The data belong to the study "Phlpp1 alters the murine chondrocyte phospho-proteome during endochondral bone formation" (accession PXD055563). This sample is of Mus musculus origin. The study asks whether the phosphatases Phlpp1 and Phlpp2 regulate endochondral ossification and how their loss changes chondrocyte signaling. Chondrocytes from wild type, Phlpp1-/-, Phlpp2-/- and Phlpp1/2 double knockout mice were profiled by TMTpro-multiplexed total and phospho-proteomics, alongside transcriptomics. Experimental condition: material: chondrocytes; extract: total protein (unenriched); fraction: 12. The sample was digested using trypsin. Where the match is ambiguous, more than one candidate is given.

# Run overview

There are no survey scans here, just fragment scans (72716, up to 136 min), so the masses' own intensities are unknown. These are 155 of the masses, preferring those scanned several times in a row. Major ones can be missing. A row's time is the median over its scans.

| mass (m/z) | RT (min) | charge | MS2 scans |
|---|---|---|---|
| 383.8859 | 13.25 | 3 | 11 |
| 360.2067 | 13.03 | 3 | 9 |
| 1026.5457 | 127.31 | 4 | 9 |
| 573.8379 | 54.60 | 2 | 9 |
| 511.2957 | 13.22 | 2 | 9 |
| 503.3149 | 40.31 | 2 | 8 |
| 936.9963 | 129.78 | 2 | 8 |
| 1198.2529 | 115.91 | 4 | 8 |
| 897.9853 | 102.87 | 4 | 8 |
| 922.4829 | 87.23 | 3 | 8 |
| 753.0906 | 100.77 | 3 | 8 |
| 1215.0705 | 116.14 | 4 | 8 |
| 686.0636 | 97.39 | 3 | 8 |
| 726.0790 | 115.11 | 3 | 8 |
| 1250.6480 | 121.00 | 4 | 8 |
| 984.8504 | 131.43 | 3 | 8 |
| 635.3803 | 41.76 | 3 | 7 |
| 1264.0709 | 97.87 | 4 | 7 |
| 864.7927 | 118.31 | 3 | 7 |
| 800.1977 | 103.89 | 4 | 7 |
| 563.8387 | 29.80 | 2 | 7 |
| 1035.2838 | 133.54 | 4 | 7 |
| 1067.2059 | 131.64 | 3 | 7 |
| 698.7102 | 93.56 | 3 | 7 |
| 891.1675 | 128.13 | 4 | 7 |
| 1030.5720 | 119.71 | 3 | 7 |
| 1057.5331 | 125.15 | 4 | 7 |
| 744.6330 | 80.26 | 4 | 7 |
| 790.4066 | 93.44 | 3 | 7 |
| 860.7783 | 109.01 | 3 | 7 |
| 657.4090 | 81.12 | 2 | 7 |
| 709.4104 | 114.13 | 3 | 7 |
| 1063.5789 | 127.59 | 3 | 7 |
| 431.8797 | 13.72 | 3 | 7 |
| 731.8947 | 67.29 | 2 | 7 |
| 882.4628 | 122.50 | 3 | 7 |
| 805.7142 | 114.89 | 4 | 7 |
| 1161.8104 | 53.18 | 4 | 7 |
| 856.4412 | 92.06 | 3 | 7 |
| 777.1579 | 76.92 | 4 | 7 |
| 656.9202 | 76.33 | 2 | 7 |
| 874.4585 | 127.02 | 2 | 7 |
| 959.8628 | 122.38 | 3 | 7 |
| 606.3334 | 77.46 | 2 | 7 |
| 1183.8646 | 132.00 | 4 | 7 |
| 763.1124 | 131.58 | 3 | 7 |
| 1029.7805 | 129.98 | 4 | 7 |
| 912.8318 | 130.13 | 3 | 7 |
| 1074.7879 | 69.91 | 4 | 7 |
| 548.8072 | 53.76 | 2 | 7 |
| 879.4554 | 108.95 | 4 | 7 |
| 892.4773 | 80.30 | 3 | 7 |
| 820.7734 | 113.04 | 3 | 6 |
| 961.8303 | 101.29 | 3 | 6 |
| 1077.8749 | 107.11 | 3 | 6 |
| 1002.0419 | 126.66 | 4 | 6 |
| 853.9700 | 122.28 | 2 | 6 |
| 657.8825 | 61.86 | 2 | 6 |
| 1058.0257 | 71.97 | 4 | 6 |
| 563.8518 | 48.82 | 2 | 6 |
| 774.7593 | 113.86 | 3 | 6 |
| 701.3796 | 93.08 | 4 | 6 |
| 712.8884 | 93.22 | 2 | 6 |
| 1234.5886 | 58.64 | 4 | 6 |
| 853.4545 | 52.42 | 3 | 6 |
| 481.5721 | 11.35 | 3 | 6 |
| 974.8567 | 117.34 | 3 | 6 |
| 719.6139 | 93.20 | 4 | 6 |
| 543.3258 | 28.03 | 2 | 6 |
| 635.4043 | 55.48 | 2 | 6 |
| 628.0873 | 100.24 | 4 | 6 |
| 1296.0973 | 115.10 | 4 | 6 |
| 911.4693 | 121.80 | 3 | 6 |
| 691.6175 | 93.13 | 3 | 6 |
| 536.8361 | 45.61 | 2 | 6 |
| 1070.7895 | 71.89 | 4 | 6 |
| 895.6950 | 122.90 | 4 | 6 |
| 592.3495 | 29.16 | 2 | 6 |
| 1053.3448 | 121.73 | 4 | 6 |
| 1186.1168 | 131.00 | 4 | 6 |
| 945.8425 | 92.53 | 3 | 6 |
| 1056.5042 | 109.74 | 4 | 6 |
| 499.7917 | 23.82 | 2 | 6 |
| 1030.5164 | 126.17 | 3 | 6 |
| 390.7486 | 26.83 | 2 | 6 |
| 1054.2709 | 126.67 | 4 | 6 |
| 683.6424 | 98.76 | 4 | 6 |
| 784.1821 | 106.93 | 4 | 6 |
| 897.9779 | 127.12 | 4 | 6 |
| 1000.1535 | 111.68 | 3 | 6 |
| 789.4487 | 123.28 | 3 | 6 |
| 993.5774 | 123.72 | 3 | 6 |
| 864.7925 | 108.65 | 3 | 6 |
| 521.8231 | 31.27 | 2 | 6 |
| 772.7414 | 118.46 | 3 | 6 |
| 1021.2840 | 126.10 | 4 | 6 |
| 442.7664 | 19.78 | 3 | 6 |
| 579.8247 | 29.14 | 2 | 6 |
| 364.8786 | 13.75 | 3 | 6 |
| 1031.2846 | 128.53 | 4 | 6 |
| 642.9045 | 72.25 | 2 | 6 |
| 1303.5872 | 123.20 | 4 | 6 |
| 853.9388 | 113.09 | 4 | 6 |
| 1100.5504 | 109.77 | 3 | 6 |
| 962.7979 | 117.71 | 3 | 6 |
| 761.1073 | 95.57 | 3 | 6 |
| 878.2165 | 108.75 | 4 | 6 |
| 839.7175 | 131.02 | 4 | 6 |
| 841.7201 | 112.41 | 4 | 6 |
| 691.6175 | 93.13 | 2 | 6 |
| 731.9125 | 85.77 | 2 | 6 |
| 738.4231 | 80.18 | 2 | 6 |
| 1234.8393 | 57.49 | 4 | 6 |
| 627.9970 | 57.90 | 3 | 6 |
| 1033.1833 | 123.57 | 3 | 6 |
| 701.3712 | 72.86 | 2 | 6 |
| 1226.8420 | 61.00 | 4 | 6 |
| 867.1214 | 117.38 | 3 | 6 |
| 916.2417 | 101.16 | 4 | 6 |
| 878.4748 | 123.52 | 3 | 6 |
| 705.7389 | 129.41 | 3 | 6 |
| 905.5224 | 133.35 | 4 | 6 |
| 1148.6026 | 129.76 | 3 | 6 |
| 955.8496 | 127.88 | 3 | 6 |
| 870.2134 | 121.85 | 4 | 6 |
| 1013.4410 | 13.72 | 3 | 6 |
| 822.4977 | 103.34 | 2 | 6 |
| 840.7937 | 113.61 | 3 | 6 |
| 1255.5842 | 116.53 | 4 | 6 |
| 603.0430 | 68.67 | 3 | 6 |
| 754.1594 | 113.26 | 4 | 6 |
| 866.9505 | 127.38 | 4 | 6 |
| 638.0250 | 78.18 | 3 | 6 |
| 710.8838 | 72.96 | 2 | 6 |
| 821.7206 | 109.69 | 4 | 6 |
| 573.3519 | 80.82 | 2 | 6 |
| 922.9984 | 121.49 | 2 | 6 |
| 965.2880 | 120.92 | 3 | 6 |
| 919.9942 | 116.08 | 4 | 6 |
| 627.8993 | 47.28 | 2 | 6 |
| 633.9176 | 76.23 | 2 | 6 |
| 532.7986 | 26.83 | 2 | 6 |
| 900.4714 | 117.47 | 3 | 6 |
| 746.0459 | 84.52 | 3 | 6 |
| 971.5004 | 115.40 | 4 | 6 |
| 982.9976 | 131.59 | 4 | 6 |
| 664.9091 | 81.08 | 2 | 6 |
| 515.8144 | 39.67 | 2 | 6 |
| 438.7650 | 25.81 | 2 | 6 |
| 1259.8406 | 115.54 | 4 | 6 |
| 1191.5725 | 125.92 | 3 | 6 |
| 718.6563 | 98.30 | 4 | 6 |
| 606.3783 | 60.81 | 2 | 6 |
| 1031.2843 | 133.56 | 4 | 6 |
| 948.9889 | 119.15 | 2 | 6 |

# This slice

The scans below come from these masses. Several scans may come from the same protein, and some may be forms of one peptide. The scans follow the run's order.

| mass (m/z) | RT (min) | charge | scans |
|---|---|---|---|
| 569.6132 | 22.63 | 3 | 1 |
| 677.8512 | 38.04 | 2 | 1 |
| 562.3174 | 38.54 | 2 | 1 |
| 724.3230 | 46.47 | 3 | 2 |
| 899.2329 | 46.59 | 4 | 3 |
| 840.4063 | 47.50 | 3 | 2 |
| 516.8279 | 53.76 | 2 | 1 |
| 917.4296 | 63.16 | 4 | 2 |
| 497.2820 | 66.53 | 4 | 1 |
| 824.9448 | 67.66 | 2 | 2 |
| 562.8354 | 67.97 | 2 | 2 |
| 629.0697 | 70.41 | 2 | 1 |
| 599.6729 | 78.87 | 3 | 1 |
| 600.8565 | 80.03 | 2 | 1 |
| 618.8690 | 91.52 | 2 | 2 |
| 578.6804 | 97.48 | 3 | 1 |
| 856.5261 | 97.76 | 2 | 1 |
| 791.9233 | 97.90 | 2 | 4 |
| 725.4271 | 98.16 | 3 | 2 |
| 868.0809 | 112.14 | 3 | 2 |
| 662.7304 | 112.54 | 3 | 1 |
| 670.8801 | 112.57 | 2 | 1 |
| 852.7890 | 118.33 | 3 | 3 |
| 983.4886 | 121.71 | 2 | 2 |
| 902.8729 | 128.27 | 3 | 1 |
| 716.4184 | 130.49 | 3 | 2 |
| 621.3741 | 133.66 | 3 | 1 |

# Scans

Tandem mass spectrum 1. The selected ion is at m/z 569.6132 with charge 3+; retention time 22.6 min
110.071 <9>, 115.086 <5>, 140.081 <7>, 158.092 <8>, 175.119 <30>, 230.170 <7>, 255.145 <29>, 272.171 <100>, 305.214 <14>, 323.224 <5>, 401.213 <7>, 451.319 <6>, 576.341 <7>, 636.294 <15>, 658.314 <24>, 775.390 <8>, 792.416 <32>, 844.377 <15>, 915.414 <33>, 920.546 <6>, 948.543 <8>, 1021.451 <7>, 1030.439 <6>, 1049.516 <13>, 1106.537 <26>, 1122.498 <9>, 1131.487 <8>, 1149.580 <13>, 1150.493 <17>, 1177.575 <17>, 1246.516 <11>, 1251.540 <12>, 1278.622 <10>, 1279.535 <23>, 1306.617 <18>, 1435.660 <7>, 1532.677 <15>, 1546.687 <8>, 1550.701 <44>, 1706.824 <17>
Proposed peptide: [TMTpro]-RDTDAGEGAEEPR
Probability correct: 0.99
Fragment assignments:
- y1-NH3, 158.092
- y1, 175.119
- y2-NH3, 255.145
- y2, 272.171
- cleaved tag, 305.214
- y3, 401.213
- b2, 576.341
- y6, 658.314
- b4-NH3, 775.390
- b4, 792.416
- y8, 844.377
- y9, 915.414
- y10, 1030.439
- b7, 1049.516
- b8, 1106.537
- y11, 1131.487
- a9, 1149.580
- b9, 1177.575
- y12, 1246.516
- a10, 1278.622
- b10, 1306.617
- b11, 1435.660
- precursor, 1706.824

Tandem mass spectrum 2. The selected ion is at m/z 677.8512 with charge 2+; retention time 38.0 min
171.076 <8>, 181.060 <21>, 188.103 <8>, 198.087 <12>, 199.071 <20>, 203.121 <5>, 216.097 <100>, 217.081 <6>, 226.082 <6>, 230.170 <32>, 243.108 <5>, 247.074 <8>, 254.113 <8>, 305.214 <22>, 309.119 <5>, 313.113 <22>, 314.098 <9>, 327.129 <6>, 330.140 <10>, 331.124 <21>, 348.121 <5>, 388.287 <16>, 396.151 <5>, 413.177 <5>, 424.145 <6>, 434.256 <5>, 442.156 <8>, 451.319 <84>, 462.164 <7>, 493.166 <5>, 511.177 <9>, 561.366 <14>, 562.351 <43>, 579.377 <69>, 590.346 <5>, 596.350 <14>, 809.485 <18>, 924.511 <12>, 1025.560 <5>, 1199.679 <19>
Proposed peptide: SQNTDMVQK[TMTpro]
Probability correct: 0.99
Fragment assignments:
- a2, 188.103
- b2-H2O, 198.087
- b2-NH3, 199.071
- b2, 216.097
- internal TD, 217.081
- internal QN, 243.108
- internal DM, 247.074
- cleaved tag, 305.214
- b3-NH3, 313.113
- b3, 330.140
- internal NTD, 331.124
- internal TDM, 348.121
- b4-H2O, 413.177
- y1, 451.319
- internal NTDM, 462.164
- y2-H2O, 561.366
- y2-NH3, 562.351
- y2, 579.377
- y4, 809.485
- y5, 924.511
- y6, 1025.560

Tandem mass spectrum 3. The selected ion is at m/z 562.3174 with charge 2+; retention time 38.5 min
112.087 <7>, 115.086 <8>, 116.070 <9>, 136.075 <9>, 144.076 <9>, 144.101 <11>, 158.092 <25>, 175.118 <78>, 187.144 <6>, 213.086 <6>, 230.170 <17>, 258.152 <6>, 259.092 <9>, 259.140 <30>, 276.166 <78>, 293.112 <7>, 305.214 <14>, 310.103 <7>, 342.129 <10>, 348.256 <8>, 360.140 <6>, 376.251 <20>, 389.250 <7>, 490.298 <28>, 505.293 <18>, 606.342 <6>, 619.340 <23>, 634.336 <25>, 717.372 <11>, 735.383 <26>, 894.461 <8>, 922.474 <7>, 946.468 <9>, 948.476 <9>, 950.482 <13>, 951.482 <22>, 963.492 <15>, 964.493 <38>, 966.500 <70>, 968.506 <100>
Proposed peptide: [TMTpro]-AEETLTR
Probability correct: 0.99
Fragment assignments:
- imm(R-NH3), 112.087
- y1-NH3, 158.092
- y1, 175.118
- internal EE, 259.092
- y2-NH3, 259.140
- y2, 276.166
- cleaved tag, 305.214
- internal EET-H2O, 342.129
- a1, 348.256
- internal EET, 360.140
- b1, 376.251
- y3, 389.250
- y4, 490.298
- b2, 505.293
- a3, 606.342
- y5, 619.340
- b3, 634.336
- b4-H2O, 717.372
- b4, 735.383

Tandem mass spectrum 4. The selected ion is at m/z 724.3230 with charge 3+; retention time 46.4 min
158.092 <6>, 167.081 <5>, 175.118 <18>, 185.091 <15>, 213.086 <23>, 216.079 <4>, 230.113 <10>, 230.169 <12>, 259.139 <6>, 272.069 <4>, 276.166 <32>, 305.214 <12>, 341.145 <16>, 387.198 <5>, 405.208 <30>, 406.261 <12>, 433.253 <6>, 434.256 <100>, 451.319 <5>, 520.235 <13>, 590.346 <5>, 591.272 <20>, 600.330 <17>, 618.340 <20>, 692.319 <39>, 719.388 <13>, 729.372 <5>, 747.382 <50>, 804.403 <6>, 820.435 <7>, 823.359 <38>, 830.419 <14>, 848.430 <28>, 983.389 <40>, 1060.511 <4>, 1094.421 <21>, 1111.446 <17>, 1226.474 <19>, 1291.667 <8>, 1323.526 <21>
Proposed peptide: [TMTpro]-EPSETPDQC[Carbamidomethyl]MTADETR
Probability correct: 0.99
Fragment assignments:
- y1-NH3, 158.092
- internal PS-H2O, 167.081
- y1, 175.118
- internal PS, 185.091
- internal PD, 213.086
- y2-NH3, 259.139
- y2, 276.166
- cleaved tag, 305.214
- internal PDQ, 341.145
- y3-H2O, 387.198
- y3, 405.208
- a1, 406.261
- b1, 434.256
- y4, 520.235
- a3, 590.346
- y5, 591.272
- b3-H2O, 600.330
- b3, 618.340
- y6, 692.319
- a4, 719.388
- b4-H2O, 729.372
- b4, 747.382
- a5, 820.435
- y7, 823.359
- b5-H2O, 830.419
- b5, 848.430
- y8, 983.389
- b7, 1060.511
- y9-NH3, 1094.421
- y9, 1111.446
- y10, 1226.474
- y11, 1323.526

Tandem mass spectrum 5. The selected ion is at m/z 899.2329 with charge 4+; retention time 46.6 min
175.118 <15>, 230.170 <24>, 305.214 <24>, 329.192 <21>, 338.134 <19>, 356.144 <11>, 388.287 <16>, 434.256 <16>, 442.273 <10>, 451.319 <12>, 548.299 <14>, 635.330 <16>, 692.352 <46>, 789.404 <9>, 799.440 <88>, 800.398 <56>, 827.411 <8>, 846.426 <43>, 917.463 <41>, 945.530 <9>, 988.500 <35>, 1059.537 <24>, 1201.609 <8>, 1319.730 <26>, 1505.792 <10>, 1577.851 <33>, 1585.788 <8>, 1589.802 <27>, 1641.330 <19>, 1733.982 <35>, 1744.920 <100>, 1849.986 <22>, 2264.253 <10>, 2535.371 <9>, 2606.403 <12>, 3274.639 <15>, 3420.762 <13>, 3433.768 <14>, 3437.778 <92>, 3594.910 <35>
Proposed peptide: [TMTpro]-ENSGPGAAAAAESK[TMTpro]PAAGESK[TMTpro]PTGGQQGR
Probability correct: 0.99
Fragment assignments:
- y1, 175.118
- cleaved tag, 305.214
- b1, 434.256
- b2, 548.299
- b3, 635.330
- b4, 692.352
- b5, 789.404
- y8, 800.398
- b6, 846.426
- b7, 917.463
- b8, 988.500
- b9, 1059.537
- b11, 1201.609
- y10, 1319.730
- y12, 1505.792
- y15, 1744.920
- b14, 1849.986
- y17, 2264.253
- y20, 2535.371
- y21, 2606.403

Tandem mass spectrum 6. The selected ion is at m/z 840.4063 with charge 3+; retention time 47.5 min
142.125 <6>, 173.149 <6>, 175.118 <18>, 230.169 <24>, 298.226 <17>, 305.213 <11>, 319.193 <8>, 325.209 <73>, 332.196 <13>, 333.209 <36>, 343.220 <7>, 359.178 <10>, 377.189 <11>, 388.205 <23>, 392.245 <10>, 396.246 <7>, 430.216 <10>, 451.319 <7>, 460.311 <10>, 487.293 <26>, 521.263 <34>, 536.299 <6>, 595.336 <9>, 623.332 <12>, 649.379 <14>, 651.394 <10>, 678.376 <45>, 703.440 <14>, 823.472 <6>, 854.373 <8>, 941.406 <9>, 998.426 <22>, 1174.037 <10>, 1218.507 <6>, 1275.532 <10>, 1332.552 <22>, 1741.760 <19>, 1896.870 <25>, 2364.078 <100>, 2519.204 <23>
Proposed peptide: no peptide assigned

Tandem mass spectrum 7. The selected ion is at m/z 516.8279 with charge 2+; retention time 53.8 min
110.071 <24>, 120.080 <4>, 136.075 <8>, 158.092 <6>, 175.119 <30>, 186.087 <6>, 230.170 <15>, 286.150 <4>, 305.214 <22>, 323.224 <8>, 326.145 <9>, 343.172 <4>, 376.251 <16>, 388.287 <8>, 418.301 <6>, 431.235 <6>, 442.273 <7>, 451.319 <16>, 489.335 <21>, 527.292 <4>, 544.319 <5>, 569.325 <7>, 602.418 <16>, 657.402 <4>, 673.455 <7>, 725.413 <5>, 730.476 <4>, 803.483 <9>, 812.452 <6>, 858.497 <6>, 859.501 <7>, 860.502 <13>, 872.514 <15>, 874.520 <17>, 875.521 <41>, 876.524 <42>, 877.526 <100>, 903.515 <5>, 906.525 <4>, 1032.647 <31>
Proposed peptide: [TMTpro]-ALLAGQR
Probability correct: 0.99
Fragment assignments:
- y1-NH3, 158.092
- y1, 175.119
- y2-NH3, 286.150
- cleaved tag, 305.214
- y3-NH3, 343.172
- b1, 376.251
- y4, 431.235
- b2, 489.335
- y5-NH3, 527.292
- y5, 544.319
- b3, 602.418
- y6, 657.402
- b4, 673.455
- b5, 730.476
- precursor, 1032.647

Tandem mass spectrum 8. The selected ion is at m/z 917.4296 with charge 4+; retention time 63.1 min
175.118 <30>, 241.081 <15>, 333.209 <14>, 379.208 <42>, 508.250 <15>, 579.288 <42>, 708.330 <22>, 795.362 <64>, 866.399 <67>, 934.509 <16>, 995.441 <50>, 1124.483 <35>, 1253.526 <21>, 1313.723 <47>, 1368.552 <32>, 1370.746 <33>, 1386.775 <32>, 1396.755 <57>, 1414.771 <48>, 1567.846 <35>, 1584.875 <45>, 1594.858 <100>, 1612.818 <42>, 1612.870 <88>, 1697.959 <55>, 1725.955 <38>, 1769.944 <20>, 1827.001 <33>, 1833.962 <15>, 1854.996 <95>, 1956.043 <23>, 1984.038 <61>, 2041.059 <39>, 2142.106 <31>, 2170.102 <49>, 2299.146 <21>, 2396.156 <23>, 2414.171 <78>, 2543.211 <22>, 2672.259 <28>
Proposed peptide: [TMTpro]-RRPGASPTGETPTIEEGEEDEEEASEAEGFR
Probability correct: 0.99
Fragment assignments:
- y1, 175.118
- y3, 379.208
- y4, 508.250
- y5, 579.288
- y6, 708.330
- y7, 795.362
- y8, 866.399
- y9, 995.441
- y10, 1124.483
- y11, 1253.526
- b10, 1313.723
- y12, 1368.552
- a11, 1386.775
- b11-H2O, 1396.755
- b11, 1414.771
- a13, 1584.875
- b13-H2O, 1594.858
- b13, 1612.870
- a14, 1697.959
- b14, 1725.955
- a15, 1827.001
- b15, 1854.996
- a16, 1956.043
- b16, 1984.038
- b17, 2041.059
- a18, 2142.106
- b18, 2170.102
- b19, 2299.146
- b20-H2O, 2396.156
- b20, 2414.171
- b21, 2543.211
- b22, 2672.259

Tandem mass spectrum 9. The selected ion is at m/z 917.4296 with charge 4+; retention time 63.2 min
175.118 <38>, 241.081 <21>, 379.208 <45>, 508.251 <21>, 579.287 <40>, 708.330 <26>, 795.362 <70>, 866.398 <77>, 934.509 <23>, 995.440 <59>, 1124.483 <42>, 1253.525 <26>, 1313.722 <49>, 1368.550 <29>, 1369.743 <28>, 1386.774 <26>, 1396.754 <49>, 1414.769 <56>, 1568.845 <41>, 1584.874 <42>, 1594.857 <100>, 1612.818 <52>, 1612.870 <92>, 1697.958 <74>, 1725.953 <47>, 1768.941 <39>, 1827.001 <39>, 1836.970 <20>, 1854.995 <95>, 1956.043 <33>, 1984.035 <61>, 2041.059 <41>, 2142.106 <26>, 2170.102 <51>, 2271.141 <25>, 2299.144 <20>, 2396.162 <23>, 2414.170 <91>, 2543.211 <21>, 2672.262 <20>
Same precursor as scan 8 and at about the same time. Shared peaks include scan 8's y5, y6, y7, y8, y9, y10, y11 and y12.
Proposed peptide: [TMTpro]-RRPGASPTGETPTIEEGEEDEEEASEAEGFR
Probability correct: 0.99
Fragment assignments:
- y1, 175.118
- y3, 379.208
- y4, 508.251
- y5, 579.287
- y6, 708.330
- y7, 795.362
- y8, 866.398
- y9, 995.440
- y10, 1124.483
- y11, 1253.525
- b10, 1313.722
- y12, 1368.550
- a11, 1386.774
- b11-H2O, 1396.754
- b11, 1414.769
- a13, 1584.874
- b13-H2O, 1594.857
- b13, 1612.870
- a14, 1697.958
- b14, 1725.953
- a15, 1827.001
- b15-H2O, 1836.970
- b15, 1854.995
- a16, 1956.043
- b16, 1984.035
- b17, 2041.059
- a18, 2142.106
- b18, 2170.102
- a19, 2271.141
- b19, 2299.144
- b20-H2O, 2396.162
- b20, 2414.170
- b21, 2543.211
- b22, 2672.262

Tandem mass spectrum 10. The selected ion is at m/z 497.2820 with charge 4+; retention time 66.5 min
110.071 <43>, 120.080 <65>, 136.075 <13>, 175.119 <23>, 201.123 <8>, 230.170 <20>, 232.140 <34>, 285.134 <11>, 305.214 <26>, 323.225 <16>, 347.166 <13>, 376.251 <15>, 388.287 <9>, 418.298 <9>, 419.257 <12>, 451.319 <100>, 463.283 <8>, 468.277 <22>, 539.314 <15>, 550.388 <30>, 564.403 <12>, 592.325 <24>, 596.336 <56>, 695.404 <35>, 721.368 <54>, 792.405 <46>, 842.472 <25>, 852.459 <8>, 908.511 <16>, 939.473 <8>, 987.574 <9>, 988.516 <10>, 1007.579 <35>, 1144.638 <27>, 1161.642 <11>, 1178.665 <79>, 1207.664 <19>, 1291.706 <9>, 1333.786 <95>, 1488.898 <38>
Proposed peptide: [TMTpro]-YAGVFHVEK[TMTpro]N[Deamidated]GR
Probability correct: 0.99
Fragment assignments:
- imm(H), 110.071
- imm(F), 120.080
- imm(Y), 136.075
- y1, 175.119
- y2, 232.140
- internal FH, 285.134
- cleaved tag, 305.214
- y3, 347.166
- b1, 468.277
- b2, 539.314
- b3, 596.336
- b4, 695.404
- b5, 842.472
- y5, 908.511
- y6, 1007.579
- y7, 1144.638
- y8, 1291.706

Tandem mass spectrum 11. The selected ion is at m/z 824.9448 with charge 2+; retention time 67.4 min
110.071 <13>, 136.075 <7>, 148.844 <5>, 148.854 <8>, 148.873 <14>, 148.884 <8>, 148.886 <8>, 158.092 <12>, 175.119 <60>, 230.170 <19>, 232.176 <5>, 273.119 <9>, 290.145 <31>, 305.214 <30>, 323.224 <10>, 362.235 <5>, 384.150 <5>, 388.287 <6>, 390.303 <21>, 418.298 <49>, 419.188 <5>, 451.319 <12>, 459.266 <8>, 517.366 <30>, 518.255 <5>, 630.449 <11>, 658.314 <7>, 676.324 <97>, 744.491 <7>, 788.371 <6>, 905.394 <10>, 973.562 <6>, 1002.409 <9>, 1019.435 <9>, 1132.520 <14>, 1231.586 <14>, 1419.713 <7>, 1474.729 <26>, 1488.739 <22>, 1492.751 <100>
Proposed peptide: [TMTpro]-LVINGGN[Deamidated]GTVEDR
Probability correct: 0.99
Fragment assignments:
- y1-NH3, 158.092
- y1, 175.119
- y2-NH3, 273.119
- y2, 290.145
- cleaved tag, 305.214
- a1, 390.303
- b1, 418.298
- y3, 419.188
- b2, 517.366
- y4, 518.255
- b3, 630.449
- y6-H2O, 658.314
- y6, 676.324
- b4, 744.491
- y9, 905.394
- b7, 973.562
- y10-NH3, 1002.409
- y10, 1019.435
- y11, 1132.520
- y12, 1231.586

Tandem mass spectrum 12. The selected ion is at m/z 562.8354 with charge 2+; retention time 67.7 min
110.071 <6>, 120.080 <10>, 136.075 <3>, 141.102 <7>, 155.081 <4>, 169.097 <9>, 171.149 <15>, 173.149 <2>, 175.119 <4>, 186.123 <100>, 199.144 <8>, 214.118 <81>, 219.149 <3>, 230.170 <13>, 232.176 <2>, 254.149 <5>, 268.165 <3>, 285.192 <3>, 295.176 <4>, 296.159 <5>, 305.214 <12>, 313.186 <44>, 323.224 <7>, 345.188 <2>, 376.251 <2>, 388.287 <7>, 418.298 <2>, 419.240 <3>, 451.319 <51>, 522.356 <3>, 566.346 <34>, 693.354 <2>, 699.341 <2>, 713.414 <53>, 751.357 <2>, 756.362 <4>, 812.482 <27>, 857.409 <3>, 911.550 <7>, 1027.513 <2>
Proposed peptide: NVVVFDK[TMTpro]
Probability correct: 0.98
Fragment assignments:
- imm(F), 120.080
- internal VV-CO, 171.149
- a2, 186.123
- internal VV, 199.144
- b2, 214.118
- a3, 285.192
- b3-H2O, 295.176
- b3-NH3, 296.159
- cleaved tag, 305.214
- b3, 313.186
- y1, 451.319
- y2, 566.346
- y3, 713.414
- y4, 812.482
- y5, 911.550

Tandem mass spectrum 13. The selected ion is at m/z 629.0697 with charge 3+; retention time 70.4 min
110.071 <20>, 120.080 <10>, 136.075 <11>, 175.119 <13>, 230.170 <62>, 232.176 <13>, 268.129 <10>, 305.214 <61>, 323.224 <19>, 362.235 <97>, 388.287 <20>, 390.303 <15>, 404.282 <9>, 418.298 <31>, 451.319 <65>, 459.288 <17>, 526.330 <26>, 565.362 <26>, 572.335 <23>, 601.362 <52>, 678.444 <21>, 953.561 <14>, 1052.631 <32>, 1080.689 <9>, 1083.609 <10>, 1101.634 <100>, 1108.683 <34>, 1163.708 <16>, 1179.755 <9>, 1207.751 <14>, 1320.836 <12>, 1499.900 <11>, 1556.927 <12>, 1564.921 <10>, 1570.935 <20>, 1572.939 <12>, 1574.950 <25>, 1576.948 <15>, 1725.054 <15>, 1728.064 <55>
Proposed peptide: [TMTpro]-LK[TMTpro]EEVINK[TMTpro]
Probability correct: 0.99
Fragment assignments:
- cleaved tag, 305.214
- a1, 390.303
- b1, 418.298
- y1, 451.319
- y2, 565.362
- y3, 678.444
- a4, 1080.689
- b4, 1108.683
- a5, 1179.755
- b5, 1207.751
- b6, 1320.836

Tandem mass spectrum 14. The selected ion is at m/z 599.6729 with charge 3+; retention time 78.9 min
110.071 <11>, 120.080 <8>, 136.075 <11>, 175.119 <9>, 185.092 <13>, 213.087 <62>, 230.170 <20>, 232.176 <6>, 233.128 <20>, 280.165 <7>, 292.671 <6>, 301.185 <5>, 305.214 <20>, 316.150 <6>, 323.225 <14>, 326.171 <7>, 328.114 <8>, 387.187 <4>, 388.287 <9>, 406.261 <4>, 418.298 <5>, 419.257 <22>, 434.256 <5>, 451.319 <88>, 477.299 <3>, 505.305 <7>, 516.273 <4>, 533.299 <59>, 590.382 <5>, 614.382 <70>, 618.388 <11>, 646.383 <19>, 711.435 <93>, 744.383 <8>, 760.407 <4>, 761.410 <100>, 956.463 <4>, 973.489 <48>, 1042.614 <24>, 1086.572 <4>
Proposed peptide: [TMTpro]-NNLDPDLPYK[TMTpro]
Probability correct: 0.99
Fragment assignments:
- imm(Y), 136.075
- internal DP-CO, 185.092
- internal DP, 213.087
- cleaved tag, 305.214
- internal LDP, 326.171
- internal DPD, 328.114
- b1, 419.257
- y1, 451.319
- a2, 505.305
- b2-NH3, 516.273
- b2, 533.299
- y2, 614.382
- a3, 618.388
- b3, 646.383
- y3, 711.435
- b4-NH3, 744.383
- b4, 761.410
- b6-NH3, 956.463
- b6, 973.489
- b7, 1086.572

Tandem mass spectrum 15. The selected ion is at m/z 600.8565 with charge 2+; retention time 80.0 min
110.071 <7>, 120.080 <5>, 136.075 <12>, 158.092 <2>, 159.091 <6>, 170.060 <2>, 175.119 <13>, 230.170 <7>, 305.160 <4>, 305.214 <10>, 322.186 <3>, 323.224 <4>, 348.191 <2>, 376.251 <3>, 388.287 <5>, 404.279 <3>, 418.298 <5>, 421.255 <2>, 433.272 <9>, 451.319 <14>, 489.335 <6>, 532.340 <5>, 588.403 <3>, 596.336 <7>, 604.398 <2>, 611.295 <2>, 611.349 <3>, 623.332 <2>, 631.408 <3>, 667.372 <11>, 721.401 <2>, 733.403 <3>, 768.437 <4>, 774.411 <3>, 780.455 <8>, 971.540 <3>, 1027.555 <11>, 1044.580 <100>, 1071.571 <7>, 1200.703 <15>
Proposed peptide: [TMTpro]-QYAIVFR
Probability correct: 0.99
Fragment assignments:
- imm(F), 120.080
- imm(Y), 136.075
- y1-NH3, 158.092
- y1, 175.119
- y2-NH3, 305.160
- cleaved tag, 305.214
- y2, 322.186
- internal YAI, 348.191
- y3, 421.255
- b1, 433.272
- b2, 596.336
- b3, 667.372
- y6, 768.437
- b4, 780.455
- precursor, 1200.703

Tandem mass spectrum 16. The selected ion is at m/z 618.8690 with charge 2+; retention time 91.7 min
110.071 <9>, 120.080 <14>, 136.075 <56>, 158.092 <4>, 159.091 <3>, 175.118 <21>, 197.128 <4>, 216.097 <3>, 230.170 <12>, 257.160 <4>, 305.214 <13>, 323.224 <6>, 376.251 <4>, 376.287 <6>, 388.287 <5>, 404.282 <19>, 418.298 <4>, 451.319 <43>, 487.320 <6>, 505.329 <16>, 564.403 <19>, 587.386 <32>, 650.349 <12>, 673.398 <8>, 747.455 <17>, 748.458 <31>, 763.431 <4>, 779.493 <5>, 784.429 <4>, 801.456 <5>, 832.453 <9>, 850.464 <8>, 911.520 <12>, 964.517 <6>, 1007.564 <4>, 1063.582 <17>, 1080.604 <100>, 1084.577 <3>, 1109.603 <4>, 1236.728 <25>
Proposed peptide: [TMTpro]-VMDLSIVR
Probability correct: 0.99
Fragment assignments:
- y1-NH3, 158.092
- y1, 175.118
- y2-NH3, 257.160
- cleaved tag, 305.214
- a1, 376.287
- b1, 404.282
- y5, 587.386
- b3, 650.349
- b4, 763.431
- b5-H2O, 832.453
- b5, 850.464
- precursor, 1236.728

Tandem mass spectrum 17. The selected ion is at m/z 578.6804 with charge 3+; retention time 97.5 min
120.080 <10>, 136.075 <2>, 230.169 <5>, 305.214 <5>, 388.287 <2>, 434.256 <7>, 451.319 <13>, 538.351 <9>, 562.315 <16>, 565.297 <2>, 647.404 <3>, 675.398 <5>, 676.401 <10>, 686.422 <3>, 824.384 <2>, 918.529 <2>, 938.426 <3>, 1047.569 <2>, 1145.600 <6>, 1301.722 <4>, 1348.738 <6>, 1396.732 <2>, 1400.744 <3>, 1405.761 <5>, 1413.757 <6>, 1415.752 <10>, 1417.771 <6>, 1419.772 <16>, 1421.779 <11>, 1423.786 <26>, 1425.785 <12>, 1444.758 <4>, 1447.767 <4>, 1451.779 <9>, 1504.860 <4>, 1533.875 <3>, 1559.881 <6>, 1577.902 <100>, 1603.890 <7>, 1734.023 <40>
Proposed peptide: unknown

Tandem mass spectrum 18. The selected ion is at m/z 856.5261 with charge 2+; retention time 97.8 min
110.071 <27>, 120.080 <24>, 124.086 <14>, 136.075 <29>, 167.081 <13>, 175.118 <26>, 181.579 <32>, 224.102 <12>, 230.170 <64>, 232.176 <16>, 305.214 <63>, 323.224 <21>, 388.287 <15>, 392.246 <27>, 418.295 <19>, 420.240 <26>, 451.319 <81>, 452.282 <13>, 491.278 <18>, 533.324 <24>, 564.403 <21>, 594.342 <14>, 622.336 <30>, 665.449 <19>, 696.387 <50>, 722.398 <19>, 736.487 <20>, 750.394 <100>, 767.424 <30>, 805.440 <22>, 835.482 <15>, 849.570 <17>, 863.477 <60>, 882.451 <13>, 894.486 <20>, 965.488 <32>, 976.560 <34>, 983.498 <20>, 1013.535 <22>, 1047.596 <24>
Proposed peptide: [TMTpro]-STEQILATLK[TMTpro]
Probability correct: 0.99
Fragment assignments:
- cleaved tag, 305.214
- b1, 392.246
- y1, 451.319
- y2, 564.403
- a3, 594.342
- b3, 622.336
- y3, 665.449
- a4, 722.398
- y4, 736.487
- b4, 750.394
- a5, 835.482
- y5, 849.570
- b5, 863.477
- b6, 976.560
- b7, 1047.596

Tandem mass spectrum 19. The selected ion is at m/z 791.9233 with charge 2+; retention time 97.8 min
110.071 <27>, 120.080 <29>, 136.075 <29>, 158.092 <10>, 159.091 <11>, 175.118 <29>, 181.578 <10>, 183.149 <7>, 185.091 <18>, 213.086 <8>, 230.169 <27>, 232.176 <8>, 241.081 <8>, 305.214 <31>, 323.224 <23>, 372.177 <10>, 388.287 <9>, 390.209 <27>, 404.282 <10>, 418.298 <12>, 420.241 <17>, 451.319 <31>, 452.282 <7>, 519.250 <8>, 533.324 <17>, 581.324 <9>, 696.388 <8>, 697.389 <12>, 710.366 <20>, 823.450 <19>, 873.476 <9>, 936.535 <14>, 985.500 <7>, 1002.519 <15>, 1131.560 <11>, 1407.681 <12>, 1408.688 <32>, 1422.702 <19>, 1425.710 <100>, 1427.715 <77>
Proposed peptide: [TMTpro]-FEEILQEAGSR
Probability correct: 0.99
Fragment assignments:
- imm(F), 120.080
- y1-NH3, 158.092
- y1, 175.118
- cleaved tag, 305.214
- internal EEI, 372.177
- y4, 390.209
- b1, 452.282
- y5, 519.250
- b2, 581.324
- b3, 710.366
- b4, 823.450
- y8, 873.476
- b5, 936.535
- y9-NH3, 985.500
- y9, 1002.519
- y10, 1131.560

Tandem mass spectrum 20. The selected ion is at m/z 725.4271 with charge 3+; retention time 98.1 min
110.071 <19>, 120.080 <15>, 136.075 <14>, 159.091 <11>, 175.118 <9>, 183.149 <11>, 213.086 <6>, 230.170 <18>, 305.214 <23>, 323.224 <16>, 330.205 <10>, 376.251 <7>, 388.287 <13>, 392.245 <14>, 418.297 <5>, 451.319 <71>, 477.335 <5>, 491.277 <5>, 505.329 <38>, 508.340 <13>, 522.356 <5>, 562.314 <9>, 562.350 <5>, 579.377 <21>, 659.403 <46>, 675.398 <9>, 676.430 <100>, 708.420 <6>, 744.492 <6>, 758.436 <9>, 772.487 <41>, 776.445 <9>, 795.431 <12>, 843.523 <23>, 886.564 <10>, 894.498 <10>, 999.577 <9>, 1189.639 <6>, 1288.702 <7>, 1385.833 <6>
Proposed peptide: [TMTpro]-SLPGLASSVGDPLPQK[TMTpro]
Probability correct: 0.99
Fragment assignments:
- internal DP, 213.086
- cleaved tag, 305.214
- y3-NH3++, 330.205
- b1, 392.245
- y1, 451.319
- a2, 477.335
- b2, 505.329
- y2-NH3, 562.350
- y2, 579.377
- b4, 659.403
- y3, 676.430
- a5, 744.492
- y12++, 758.436
- b5, 772.487
- b6, 843.523
- y5, 886.564
- b8-H2O, 999.577
- b11, 1288.702

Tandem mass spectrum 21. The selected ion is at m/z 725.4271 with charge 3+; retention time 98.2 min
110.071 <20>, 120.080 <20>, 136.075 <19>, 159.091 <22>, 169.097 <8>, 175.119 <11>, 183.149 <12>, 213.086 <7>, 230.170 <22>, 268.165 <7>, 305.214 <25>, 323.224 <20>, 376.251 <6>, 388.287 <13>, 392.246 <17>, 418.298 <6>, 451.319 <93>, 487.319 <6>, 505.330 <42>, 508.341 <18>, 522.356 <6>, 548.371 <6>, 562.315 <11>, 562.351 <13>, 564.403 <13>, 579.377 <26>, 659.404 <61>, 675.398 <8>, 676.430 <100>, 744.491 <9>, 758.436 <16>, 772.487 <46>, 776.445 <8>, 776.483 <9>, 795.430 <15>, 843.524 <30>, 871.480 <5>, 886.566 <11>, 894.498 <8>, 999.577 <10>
Same precursor as scan 20 and at about the same time. The peaks in common include scan 20's b4, b5, b6, y1, y2, y3, y5 and y12++.
Proposed peptide: [TMTpro]-SLPGLASSVGDPLPQK[TMTpro]
Probability correct: 0.99
Fragment assignments:
- internal DP, 213.086
- internal LPG, 268.165
- cleaved tag, 305.214
- b1, 392.246
- y1, 451.319
- b2-H2O, 487.319
- b2, 505.330
- y2-NH3, 562.351
- y2, 579.377
- b4, 659.404
- y3, 676.430
- a5, 744.491
- y12++, 758.436
- b5, 772.487
- b6, 843.524
- y5, 886.566
- b8-H2O, 999.577

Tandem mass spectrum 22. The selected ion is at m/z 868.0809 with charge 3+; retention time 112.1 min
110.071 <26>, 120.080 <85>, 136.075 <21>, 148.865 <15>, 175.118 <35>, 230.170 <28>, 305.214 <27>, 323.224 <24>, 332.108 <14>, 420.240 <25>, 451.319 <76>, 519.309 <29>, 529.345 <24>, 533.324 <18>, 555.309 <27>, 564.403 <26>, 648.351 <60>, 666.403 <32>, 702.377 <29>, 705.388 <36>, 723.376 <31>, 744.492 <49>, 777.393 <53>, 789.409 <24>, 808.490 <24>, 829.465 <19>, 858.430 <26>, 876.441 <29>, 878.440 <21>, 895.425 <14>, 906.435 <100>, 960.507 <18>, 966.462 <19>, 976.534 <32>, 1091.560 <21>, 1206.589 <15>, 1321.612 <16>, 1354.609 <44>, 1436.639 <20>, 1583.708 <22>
Proposed peptide: [TMTpro]-DLDEEIFDDDDFYHQLLR
Probability correct: 0.99
Fragment assignments:
- imm(H), 110.071
- imm(F), 120.080
- imm(Y), 136.075
- y1, 175.118
- cleaved tag, 305.214
- b1, 420.240
- y4, 529.345
- b2, 533.324
- b3, 648.351
- y5, 666.403
- b4, 777.393
- y6, 829.465
- a5, 878.440
- b5, 906.435
- y7, 976.534
- y8, 1091.560
- y9, 1206.589
- y10, 1321.612
- y11, 1436.639
- y12, 1583.708

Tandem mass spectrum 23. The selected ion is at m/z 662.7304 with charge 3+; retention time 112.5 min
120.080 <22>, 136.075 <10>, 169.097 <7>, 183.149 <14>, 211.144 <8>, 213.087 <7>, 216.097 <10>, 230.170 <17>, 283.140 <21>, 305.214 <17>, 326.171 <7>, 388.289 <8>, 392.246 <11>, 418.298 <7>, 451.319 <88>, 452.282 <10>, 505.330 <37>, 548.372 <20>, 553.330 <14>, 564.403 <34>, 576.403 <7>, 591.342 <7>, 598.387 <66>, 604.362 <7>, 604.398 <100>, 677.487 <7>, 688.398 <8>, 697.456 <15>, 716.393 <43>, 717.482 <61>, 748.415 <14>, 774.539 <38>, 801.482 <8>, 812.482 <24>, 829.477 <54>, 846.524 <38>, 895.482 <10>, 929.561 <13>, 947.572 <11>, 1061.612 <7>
Proposed peptide: [TMTpro]-SLVLETNLDVFK[TMTpro]
Probability correct: 0.99
Fragment assignments:
- imm(F), 120.080
- internal TN, 216.097
- cleaved tag, 305.214
- b1, 392.246
- y1, 451.319
- b2, 505.330
- a3, 576.403
- y2, 598.387
- b3, 604.398
- y3, 697.456
- b4, 717.482
- y4, 812.482
- b5, 846.524
- b6-H2O, 929.561
- b6, 947.572
- b7, 1061.612
Likely co-fragmented peptide: [TMTpro]-FTYLPANVPIIK[TMTpro], 3+, precursor 662.08. Ions: b2 553.330, y2 564.403, y3 677.487, b3 716.393, y4 774.539, b4 829.477

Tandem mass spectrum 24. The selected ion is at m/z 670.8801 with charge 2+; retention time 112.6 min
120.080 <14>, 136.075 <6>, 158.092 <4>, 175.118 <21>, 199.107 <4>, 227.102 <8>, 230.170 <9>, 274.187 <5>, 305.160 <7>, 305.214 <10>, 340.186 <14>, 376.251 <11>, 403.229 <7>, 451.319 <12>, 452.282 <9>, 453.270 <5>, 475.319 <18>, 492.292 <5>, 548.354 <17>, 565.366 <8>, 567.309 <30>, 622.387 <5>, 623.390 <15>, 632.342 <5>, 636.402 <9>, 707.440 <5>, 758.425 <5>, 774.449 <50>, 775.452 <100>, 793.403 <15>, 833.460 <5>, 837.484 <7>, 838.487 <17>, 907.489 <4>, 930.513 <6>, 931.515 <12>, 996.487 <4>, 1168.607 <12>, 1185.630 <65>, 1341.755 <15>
Proposed peptide: [TMTpro]-FDPELLFR
Probability correct: 0.95
Fragment assignments:
- imm(F), 120.080
- y1-NH3, 158.092
- y1, 175.118
- y2-NH3, 305.160
- cleaved tag, 305.214
- internal PEL, 340.186
- b1, 452.282
- internal PELL, 453.270
- y4, 548.354
- b2, 567.309
- y6, 774.449
- b4, 793.403

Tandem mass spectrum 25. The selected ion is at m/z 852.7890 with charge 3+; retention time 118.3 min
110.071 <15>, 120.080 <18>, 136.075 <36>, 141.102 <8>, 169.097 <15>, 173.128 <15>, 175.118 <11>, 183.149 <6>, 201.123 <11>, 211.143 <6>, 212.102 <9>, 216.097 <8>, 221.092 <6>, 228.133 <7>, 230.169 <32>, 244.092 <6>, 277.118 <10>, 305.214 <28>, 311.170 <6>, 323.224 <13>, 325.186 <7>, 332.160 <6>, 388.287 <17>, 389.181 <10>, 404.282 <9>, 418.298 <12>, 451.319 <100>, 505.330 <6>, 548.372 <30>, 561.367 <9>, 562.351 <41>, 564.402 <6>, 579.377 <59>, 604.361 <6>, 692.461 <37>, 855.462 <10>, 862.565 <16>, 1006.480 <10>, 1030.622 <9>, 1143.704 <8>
Proposed peptide: SLSQSFENLLDEPAYGLIQK[TMTpro]
Probability correct: 0.90
Fragment assignments:
- imm(F), 120.080
- imm(Y), 136.075
- internal PA-CO, 141.102
- internal PA, 169.097
- a2, 173.128
- b2, 201.123
- internal SQ, 216.097
- internal YG, 221.092
- internal NL, 228.133
- internal EN, 244.092
- internal FE, 277.118
- cleaved tag, 305.214
- internal PAY, 332.160
- internal PAYG, 389.181
- y1, 451.319
- y2-H2O, 561.367
- y2-NH3, 562.351
- y2, 579.377
- y3, 692.461
- y5, 862.565
- b9, 1006.480

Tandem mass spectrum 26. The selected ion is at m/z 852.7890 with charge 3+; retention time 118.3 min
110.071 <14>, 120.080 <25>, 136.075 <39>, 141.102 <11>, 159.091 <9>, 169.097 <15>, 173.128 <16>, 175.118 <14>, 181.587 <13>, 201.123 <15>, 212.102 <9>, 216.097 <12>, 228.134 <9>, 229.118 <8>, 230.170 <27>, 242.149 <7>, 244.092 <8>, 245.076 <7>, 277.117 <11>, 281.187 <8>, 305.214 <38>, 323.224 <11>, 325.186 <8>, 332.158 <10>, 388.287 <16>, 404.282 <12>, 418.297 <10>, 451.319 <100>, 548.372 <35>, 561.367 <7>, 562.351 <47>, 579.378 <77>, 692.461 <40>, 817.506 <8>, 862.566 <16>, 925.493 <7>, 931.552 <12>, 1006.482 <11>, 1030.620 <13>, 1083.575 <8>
The same precursor as scan 25 and at about the same time. Shared peaks include that scan's b2, b9, y1, y2, y3 and y5.
Proposed peptide: SLSQSFENLLDEPAYGLIQK[TMTpro]
Probability correct: 0.90
Fragment assignments:
- imm(F), 120.080
- imm(Y), 136.075
- internal PA-CO, 141.102
- internal PA, 169.097
- a2, 173.128
- b2, 201.123
- internal SQ, 216.097
- internal NL, 228.134
- internal LD, 229.118
- internal IQ, 242.149
- internal EN, 244.092
- internal DE, 245.076
- internal FE, 277.117
- cleaved tag, 305.214
- internal PAY, 332.158
- y1, 451.319
- y2-H2O, 561.367
- y2-NH3, 562.351
- y2, 579.378
- y3, 692.461
- y5, 862.566
- b9, 1006.482

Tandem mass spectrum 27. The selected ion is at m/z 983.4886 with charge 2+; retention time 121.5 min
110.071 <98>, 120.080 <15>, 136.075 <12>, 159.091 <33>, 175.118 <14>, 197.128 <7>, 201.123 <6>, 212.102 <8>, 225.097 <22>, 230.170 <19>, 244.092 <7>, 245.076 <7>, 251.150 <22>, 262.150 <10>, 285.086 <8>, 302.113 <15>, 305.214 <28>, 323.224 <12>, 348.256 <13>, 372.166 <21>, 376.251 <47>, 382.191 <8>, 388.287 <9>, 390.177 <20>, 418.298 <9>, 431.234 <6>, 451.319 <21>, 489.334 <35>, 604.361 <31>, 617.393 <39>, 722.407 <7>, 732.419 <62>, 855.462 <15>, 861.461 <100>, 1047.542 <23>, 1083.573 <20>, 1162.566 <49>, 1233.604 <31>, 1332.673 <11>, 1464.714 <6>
Proposed peptide: [TMTpro]-ALQDEWDAVMLHSF
Probability correct: 0.99
Fragment assignments:
- imm(H), 110.071
- imm(F), 120.080
- imm(W), 159.091
- internal HS, 225.097
- internal QD, 244.092
- internal DE, 245.076
- internal LH, 251.150
- internal WD, 302.113
- cleaved tag, 305.214
- a1, 348.256
- y3-H2O, 372.166
- b1, 376.251
- internal MLH, 382.191
- y3, 390.177
- b2, 489.334
- b3, 617.393
- b4, 732.419
- b5, 861.461
- b6, 1047.542
- b7, 1162.566
- b8, 1233.604
- b9, 1332.673

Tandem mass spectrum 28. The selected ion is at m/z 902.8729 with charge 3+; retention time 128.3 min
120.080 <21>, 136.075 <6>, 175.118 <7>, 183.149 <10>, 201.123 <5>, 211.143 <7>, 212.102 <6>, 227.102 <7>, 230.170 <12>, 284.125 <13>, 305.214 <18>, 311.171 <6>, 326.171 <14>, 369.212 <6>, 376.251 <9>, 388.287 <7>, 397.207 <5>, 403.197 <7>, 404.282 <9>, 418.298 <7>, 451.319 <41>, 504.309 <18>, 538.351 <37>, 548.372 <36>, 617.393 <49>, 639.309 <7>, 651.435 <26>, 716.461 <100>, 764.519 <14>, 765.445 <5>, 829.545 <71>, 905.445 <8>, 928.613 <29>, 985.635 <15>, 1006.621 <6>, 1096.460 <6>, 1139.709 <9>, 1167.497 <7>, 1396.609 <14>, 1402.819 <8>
Proposed peptide: [TMTpro]-AQLVLVGATFPEGLNQLLSK[TMTpro]
Probability correct: 0.99
Fragment assignments:
- imm(F), 120.080
- internal LS, 201.123
- internal PE, 227.102
- internal PEG, 284.125
- cleaved tag, 305.214
- b1, 376.251
- internal PEGL, 397.207
- y1, 451.319
- b2, 504.309
- y2, 538.351
- b3, 617.393
- internal PEGLNQ, 639.309
- y3, 651.435
- b4, 716.461
- y4, 764.519
- b5, 829.545
- b6, 928.613
- b7, 985.635
- y6, 1006.621
- b9-H2O, 1139.709
- y10, 1402.819

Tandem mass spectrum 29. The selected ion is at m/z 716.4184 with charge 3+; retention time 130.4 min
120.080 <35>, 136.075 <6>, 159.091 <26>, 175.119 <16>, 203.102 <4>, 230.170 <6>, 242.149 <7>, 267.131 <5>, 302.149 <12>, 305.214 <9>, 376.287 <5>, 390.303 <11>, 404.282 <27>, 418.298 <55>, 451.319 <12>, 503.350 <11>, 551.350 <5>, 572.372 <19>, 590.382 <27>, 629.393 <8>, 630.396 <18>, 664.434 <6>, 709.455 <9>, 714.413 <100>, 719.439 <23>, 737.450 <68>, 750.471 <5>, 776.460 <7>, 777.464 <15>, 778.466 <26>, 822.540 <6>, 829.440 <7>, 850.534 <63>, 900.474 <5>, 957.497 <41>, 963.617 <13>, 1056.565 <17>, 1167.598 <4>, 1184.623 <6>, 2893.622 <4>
Proposed peptide: [TMTpro]-VVSFLLQVGADPTLLDR
Probability correct: 0.99
Fragment assignments:
- imm(F), 120.080
- y1, 175.119
- internal LQ, 242.149
- cleaved tag, 305.214
- a1, 376.287
- b1, 404.282
- b2, 503.350
- b3-H2O, 572.372
- b3, 590.382
- a4, 709.455
- y6, 714.413
- b4-H2O, 719.439
- b4, 737.450
- a5, 822.540
- y7, 829.440
- b5, 850.534
- y8, 900.474
- y9, 957.497
- b6, 963.617
- y10, 1056.565
- y11-NH3, 1167.598
- y11, 1184.623

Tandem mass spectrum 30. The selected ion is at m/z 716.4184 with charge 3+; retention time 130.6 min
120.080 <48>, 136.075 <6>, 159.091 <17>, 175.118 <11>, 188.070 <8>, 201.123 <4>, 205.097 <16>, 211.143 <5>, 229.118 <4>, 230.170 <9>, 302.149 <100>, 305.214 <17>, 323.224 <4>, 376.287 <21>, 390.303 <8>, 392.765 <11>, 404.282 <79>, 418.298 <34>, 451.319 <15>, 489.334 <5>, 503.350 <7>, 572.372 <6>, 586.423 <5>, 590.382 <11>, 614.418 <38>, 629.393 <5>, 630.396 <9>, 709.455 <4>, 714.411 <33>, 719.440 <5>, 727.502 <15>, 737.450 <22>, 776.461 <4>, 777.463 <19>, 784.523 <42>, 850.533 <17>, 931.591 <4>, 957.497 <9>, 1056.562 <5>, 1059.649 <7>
The same precursor as scan 29 and at about the same time. Shared peaks include scan 29's b2, b3, b4, b5, y1, y6, y9 and y10.
Proposed peptide: [TMTpro]-VVSFLLQVGADPTLLDR
Probability correct: 0.99
Fragment assignments:
- imm(F), 120.080
- y1, 175.118
- cleaved tag, 305.214
- a1, 376.287
- b1, 404.282
- b2, 503.350
- b3-H2O, 572.372
- b3, 590.382
- a4, 709.455
- y6, 714.411
- b4-H2O, 719.440
- b4, 737.450
- b5, 850.533
- y9, 957.497
- y10, 1056.562

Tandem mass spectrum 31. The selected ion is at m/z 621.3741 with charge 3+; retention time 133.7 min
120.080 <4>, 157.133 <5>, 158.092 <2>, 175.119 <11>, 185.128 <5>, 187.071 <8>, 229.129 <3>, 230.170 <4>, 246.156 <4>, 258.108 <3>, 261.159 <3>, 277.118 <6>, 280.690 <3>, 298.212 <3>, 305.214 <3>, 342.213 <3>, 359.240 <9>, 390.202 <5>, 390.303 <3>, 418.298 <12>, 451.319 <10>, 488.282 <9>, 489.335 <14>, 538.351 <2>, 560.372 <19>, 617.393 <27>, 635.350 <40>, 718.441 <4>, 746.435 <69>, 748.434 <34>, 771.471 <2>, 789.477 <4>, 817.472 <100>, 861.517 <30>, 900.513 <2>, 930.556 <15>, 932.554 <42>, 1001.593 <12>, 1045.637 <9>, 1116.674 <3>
Proposed peptide: [TMTpro]-IAAGEAIALLFELAR
Probability correct: 0.99
Fragment assignments:
- imm(F), 120.080
- internal AI-CO, 157.133
- y1-NH3, 158.092
- y1, 175.119
- internal AI, 185.128
- internal GE, 187.071
- y2-NH3, 229.129
- y2, 246.156
- internal AGE, 258.108
- internal LF, 261.159
- internal FE, 277.118
- internal IAL, 298.212
- cleaved tag, 305.214
- y3-NH3, 342.213
- y3, 359.240
- internal LFE, 390.202
- a1, 390.303
- b1, 418.298
- y4, 488.282
- b2, 489.335
- b3, 560.372
- b4, 617.393
- y5, 635.350
- a5, 718.441
- b5, 746.435
- y6, 748.434
- a6, 789.477
- b6, 817.472
- y7, 861.517
- b7, 930.556
- y8, 932.554
- b8, 1001.593
- y9, 1045.637
- y10, 1116.674

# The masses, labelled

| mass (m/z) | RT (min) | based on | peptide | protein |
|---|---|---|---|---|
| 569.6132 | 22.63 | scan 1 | [TMTpro]-RDTDAGEGAEEPR | Nfkb2 |
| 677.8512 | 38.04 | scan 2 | SQNTDMVQK[TMTpro] | Clint1 |
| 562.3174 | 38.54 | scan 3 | [TMTpro]-AEETLTR | Ddx50 |
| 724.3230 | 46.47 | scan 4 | [TMTpro]-EPSETPDQC[Carbamidomethyl]MTADETR | Cd44 |
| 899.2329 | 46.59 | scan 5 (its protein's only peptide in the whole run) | [TMTpro]-ENSGPGAAAAAESK[TMTpro]PAAGESK[TMTpro]PTGGQQGR | Rpap3 (rests on one peptide) |
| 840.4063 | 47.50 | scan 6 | unlabelled | - |
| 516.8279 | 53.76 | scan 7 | [TMTpro]-ALLAGQR | Nfkb2 |
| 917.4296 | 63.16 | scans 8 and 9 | [TMTpro]-RRPGASPTGETPTIEEGEEDEEEASEAEGFR | Slc4a2 |
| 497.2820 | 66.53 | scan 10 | [TMTpro]-YAGVFHVEK[TMTpro]N[Deamidated]GR | Cd44 |
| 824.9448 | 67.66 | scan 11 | [TMTpro]-LVINGGN[Deamidated]GTVEDR | Cd44 |
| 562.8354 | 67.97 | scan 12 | NVVVFDK[TMTpro] | Prpf19 |
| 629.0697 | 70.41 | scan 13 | [TMTpro]-LK[TMTpro]EEVINK[TMTpro] | Cfap36 |
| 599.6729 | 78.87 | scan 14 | [TMTpro]-NNLDPDLPYK[TMTpro] | Dhrs7 |
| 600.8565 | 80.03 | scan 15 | [TMTpro]-QYAIVFR | Nfkb2 |
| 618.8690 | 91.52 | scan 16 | [TMTpro]-VMDLSIVR | Nfkb2 |
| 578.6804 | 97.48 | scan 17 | unlabelled | - |
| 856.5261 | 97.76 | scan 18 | [TMTpro]-STEQILATLK[TMTpro] | Prpf19 |
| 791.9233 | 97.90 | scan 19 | [TMTpro]-FEEILQEAGSR | Slc4a2 |
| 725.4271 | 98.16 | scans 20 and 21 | [TMTpro]-SLPGLASSVGDPLPQK[TMTpro] | Ddx28 |
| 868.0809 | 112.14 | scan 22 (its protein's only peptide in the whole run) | [TMTpro]-DLDEEIFDDDDFYHQLLR | Aatf (rests on one peptide) |
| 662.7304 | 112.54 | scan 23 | [TMTpro]-SLVLETNLDVFK[TMTpro] | Dhrs7 |
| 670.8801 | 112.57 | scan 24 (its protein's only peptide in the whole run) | [TMTpro]-FDPELLFR | Ptgs1 (rests on one peptide) |
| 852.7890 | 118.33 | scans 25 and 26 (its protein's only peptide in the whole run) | SLSQSFENLLDEPAYGLIQK[TMTpro] | Tbc1d15 (rests on one peptide) |
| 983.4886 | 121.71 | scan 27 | [TMTpro]-ALQDEWDAVMLHSF | Prpf19 |
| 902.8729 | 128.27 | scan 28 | [TMTpro]-AQLVLVGATFPEGLNQLLSK[TMTpro] | Ddx28 |
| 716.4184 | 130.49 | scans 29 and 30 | [TMTpro]-VVSFLLQVGADPTLLDR | Nfkb2 |
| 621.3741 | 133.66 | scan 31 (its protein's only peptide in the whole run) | [TMTpro]-IAAGEAIALLFELAR | Ifrd2 (rests on one peptide) |

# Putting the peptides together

- Scans 1, 7, 15, 16, 29 and 30: 5 peptides of Nuclear factor NF-kappa-B p100 subunit (Nfkb2, Q9WTK5). These scans cover residues 184-191, 284-290, 412-424, 472-478 and 542-558 of its 899 residues.
- Scans 4, 10 and 11: 3 peptides of CD44 antigen (Cd44, P15379). These scans cover residues 32-43, 718-730 and 752-767 of its 778 residues.
- Scans 8, 9 and 19: 2 peptides of Anion exchange protein 2 (Slc4a2, P13808). These scans cover residues 46-56 and 107-137 of its 1237 residues.
- Scans 12, 18 and 27: 3 peptides of Pre-mRNA-processing factor 19 (Prpf19, Q99KP6). These scans cover residues 77-90 and 245-261 of its 504 residues.
- Scans 14 and 23: 2 peptides of Dehydrogenase/reductase SDR family member 7 (Dhrs7, Q9CXR1). These scans cover residues 145-156 and 322-331 of its 338 residues.
- Scans 20, 21 and 28: 2 peptides of Probable ATP-dependent RNA helicase DDX28 (Ddx28, Q9CWT6). These scans cover residues 324-343 and 524-539 of its 540 residues.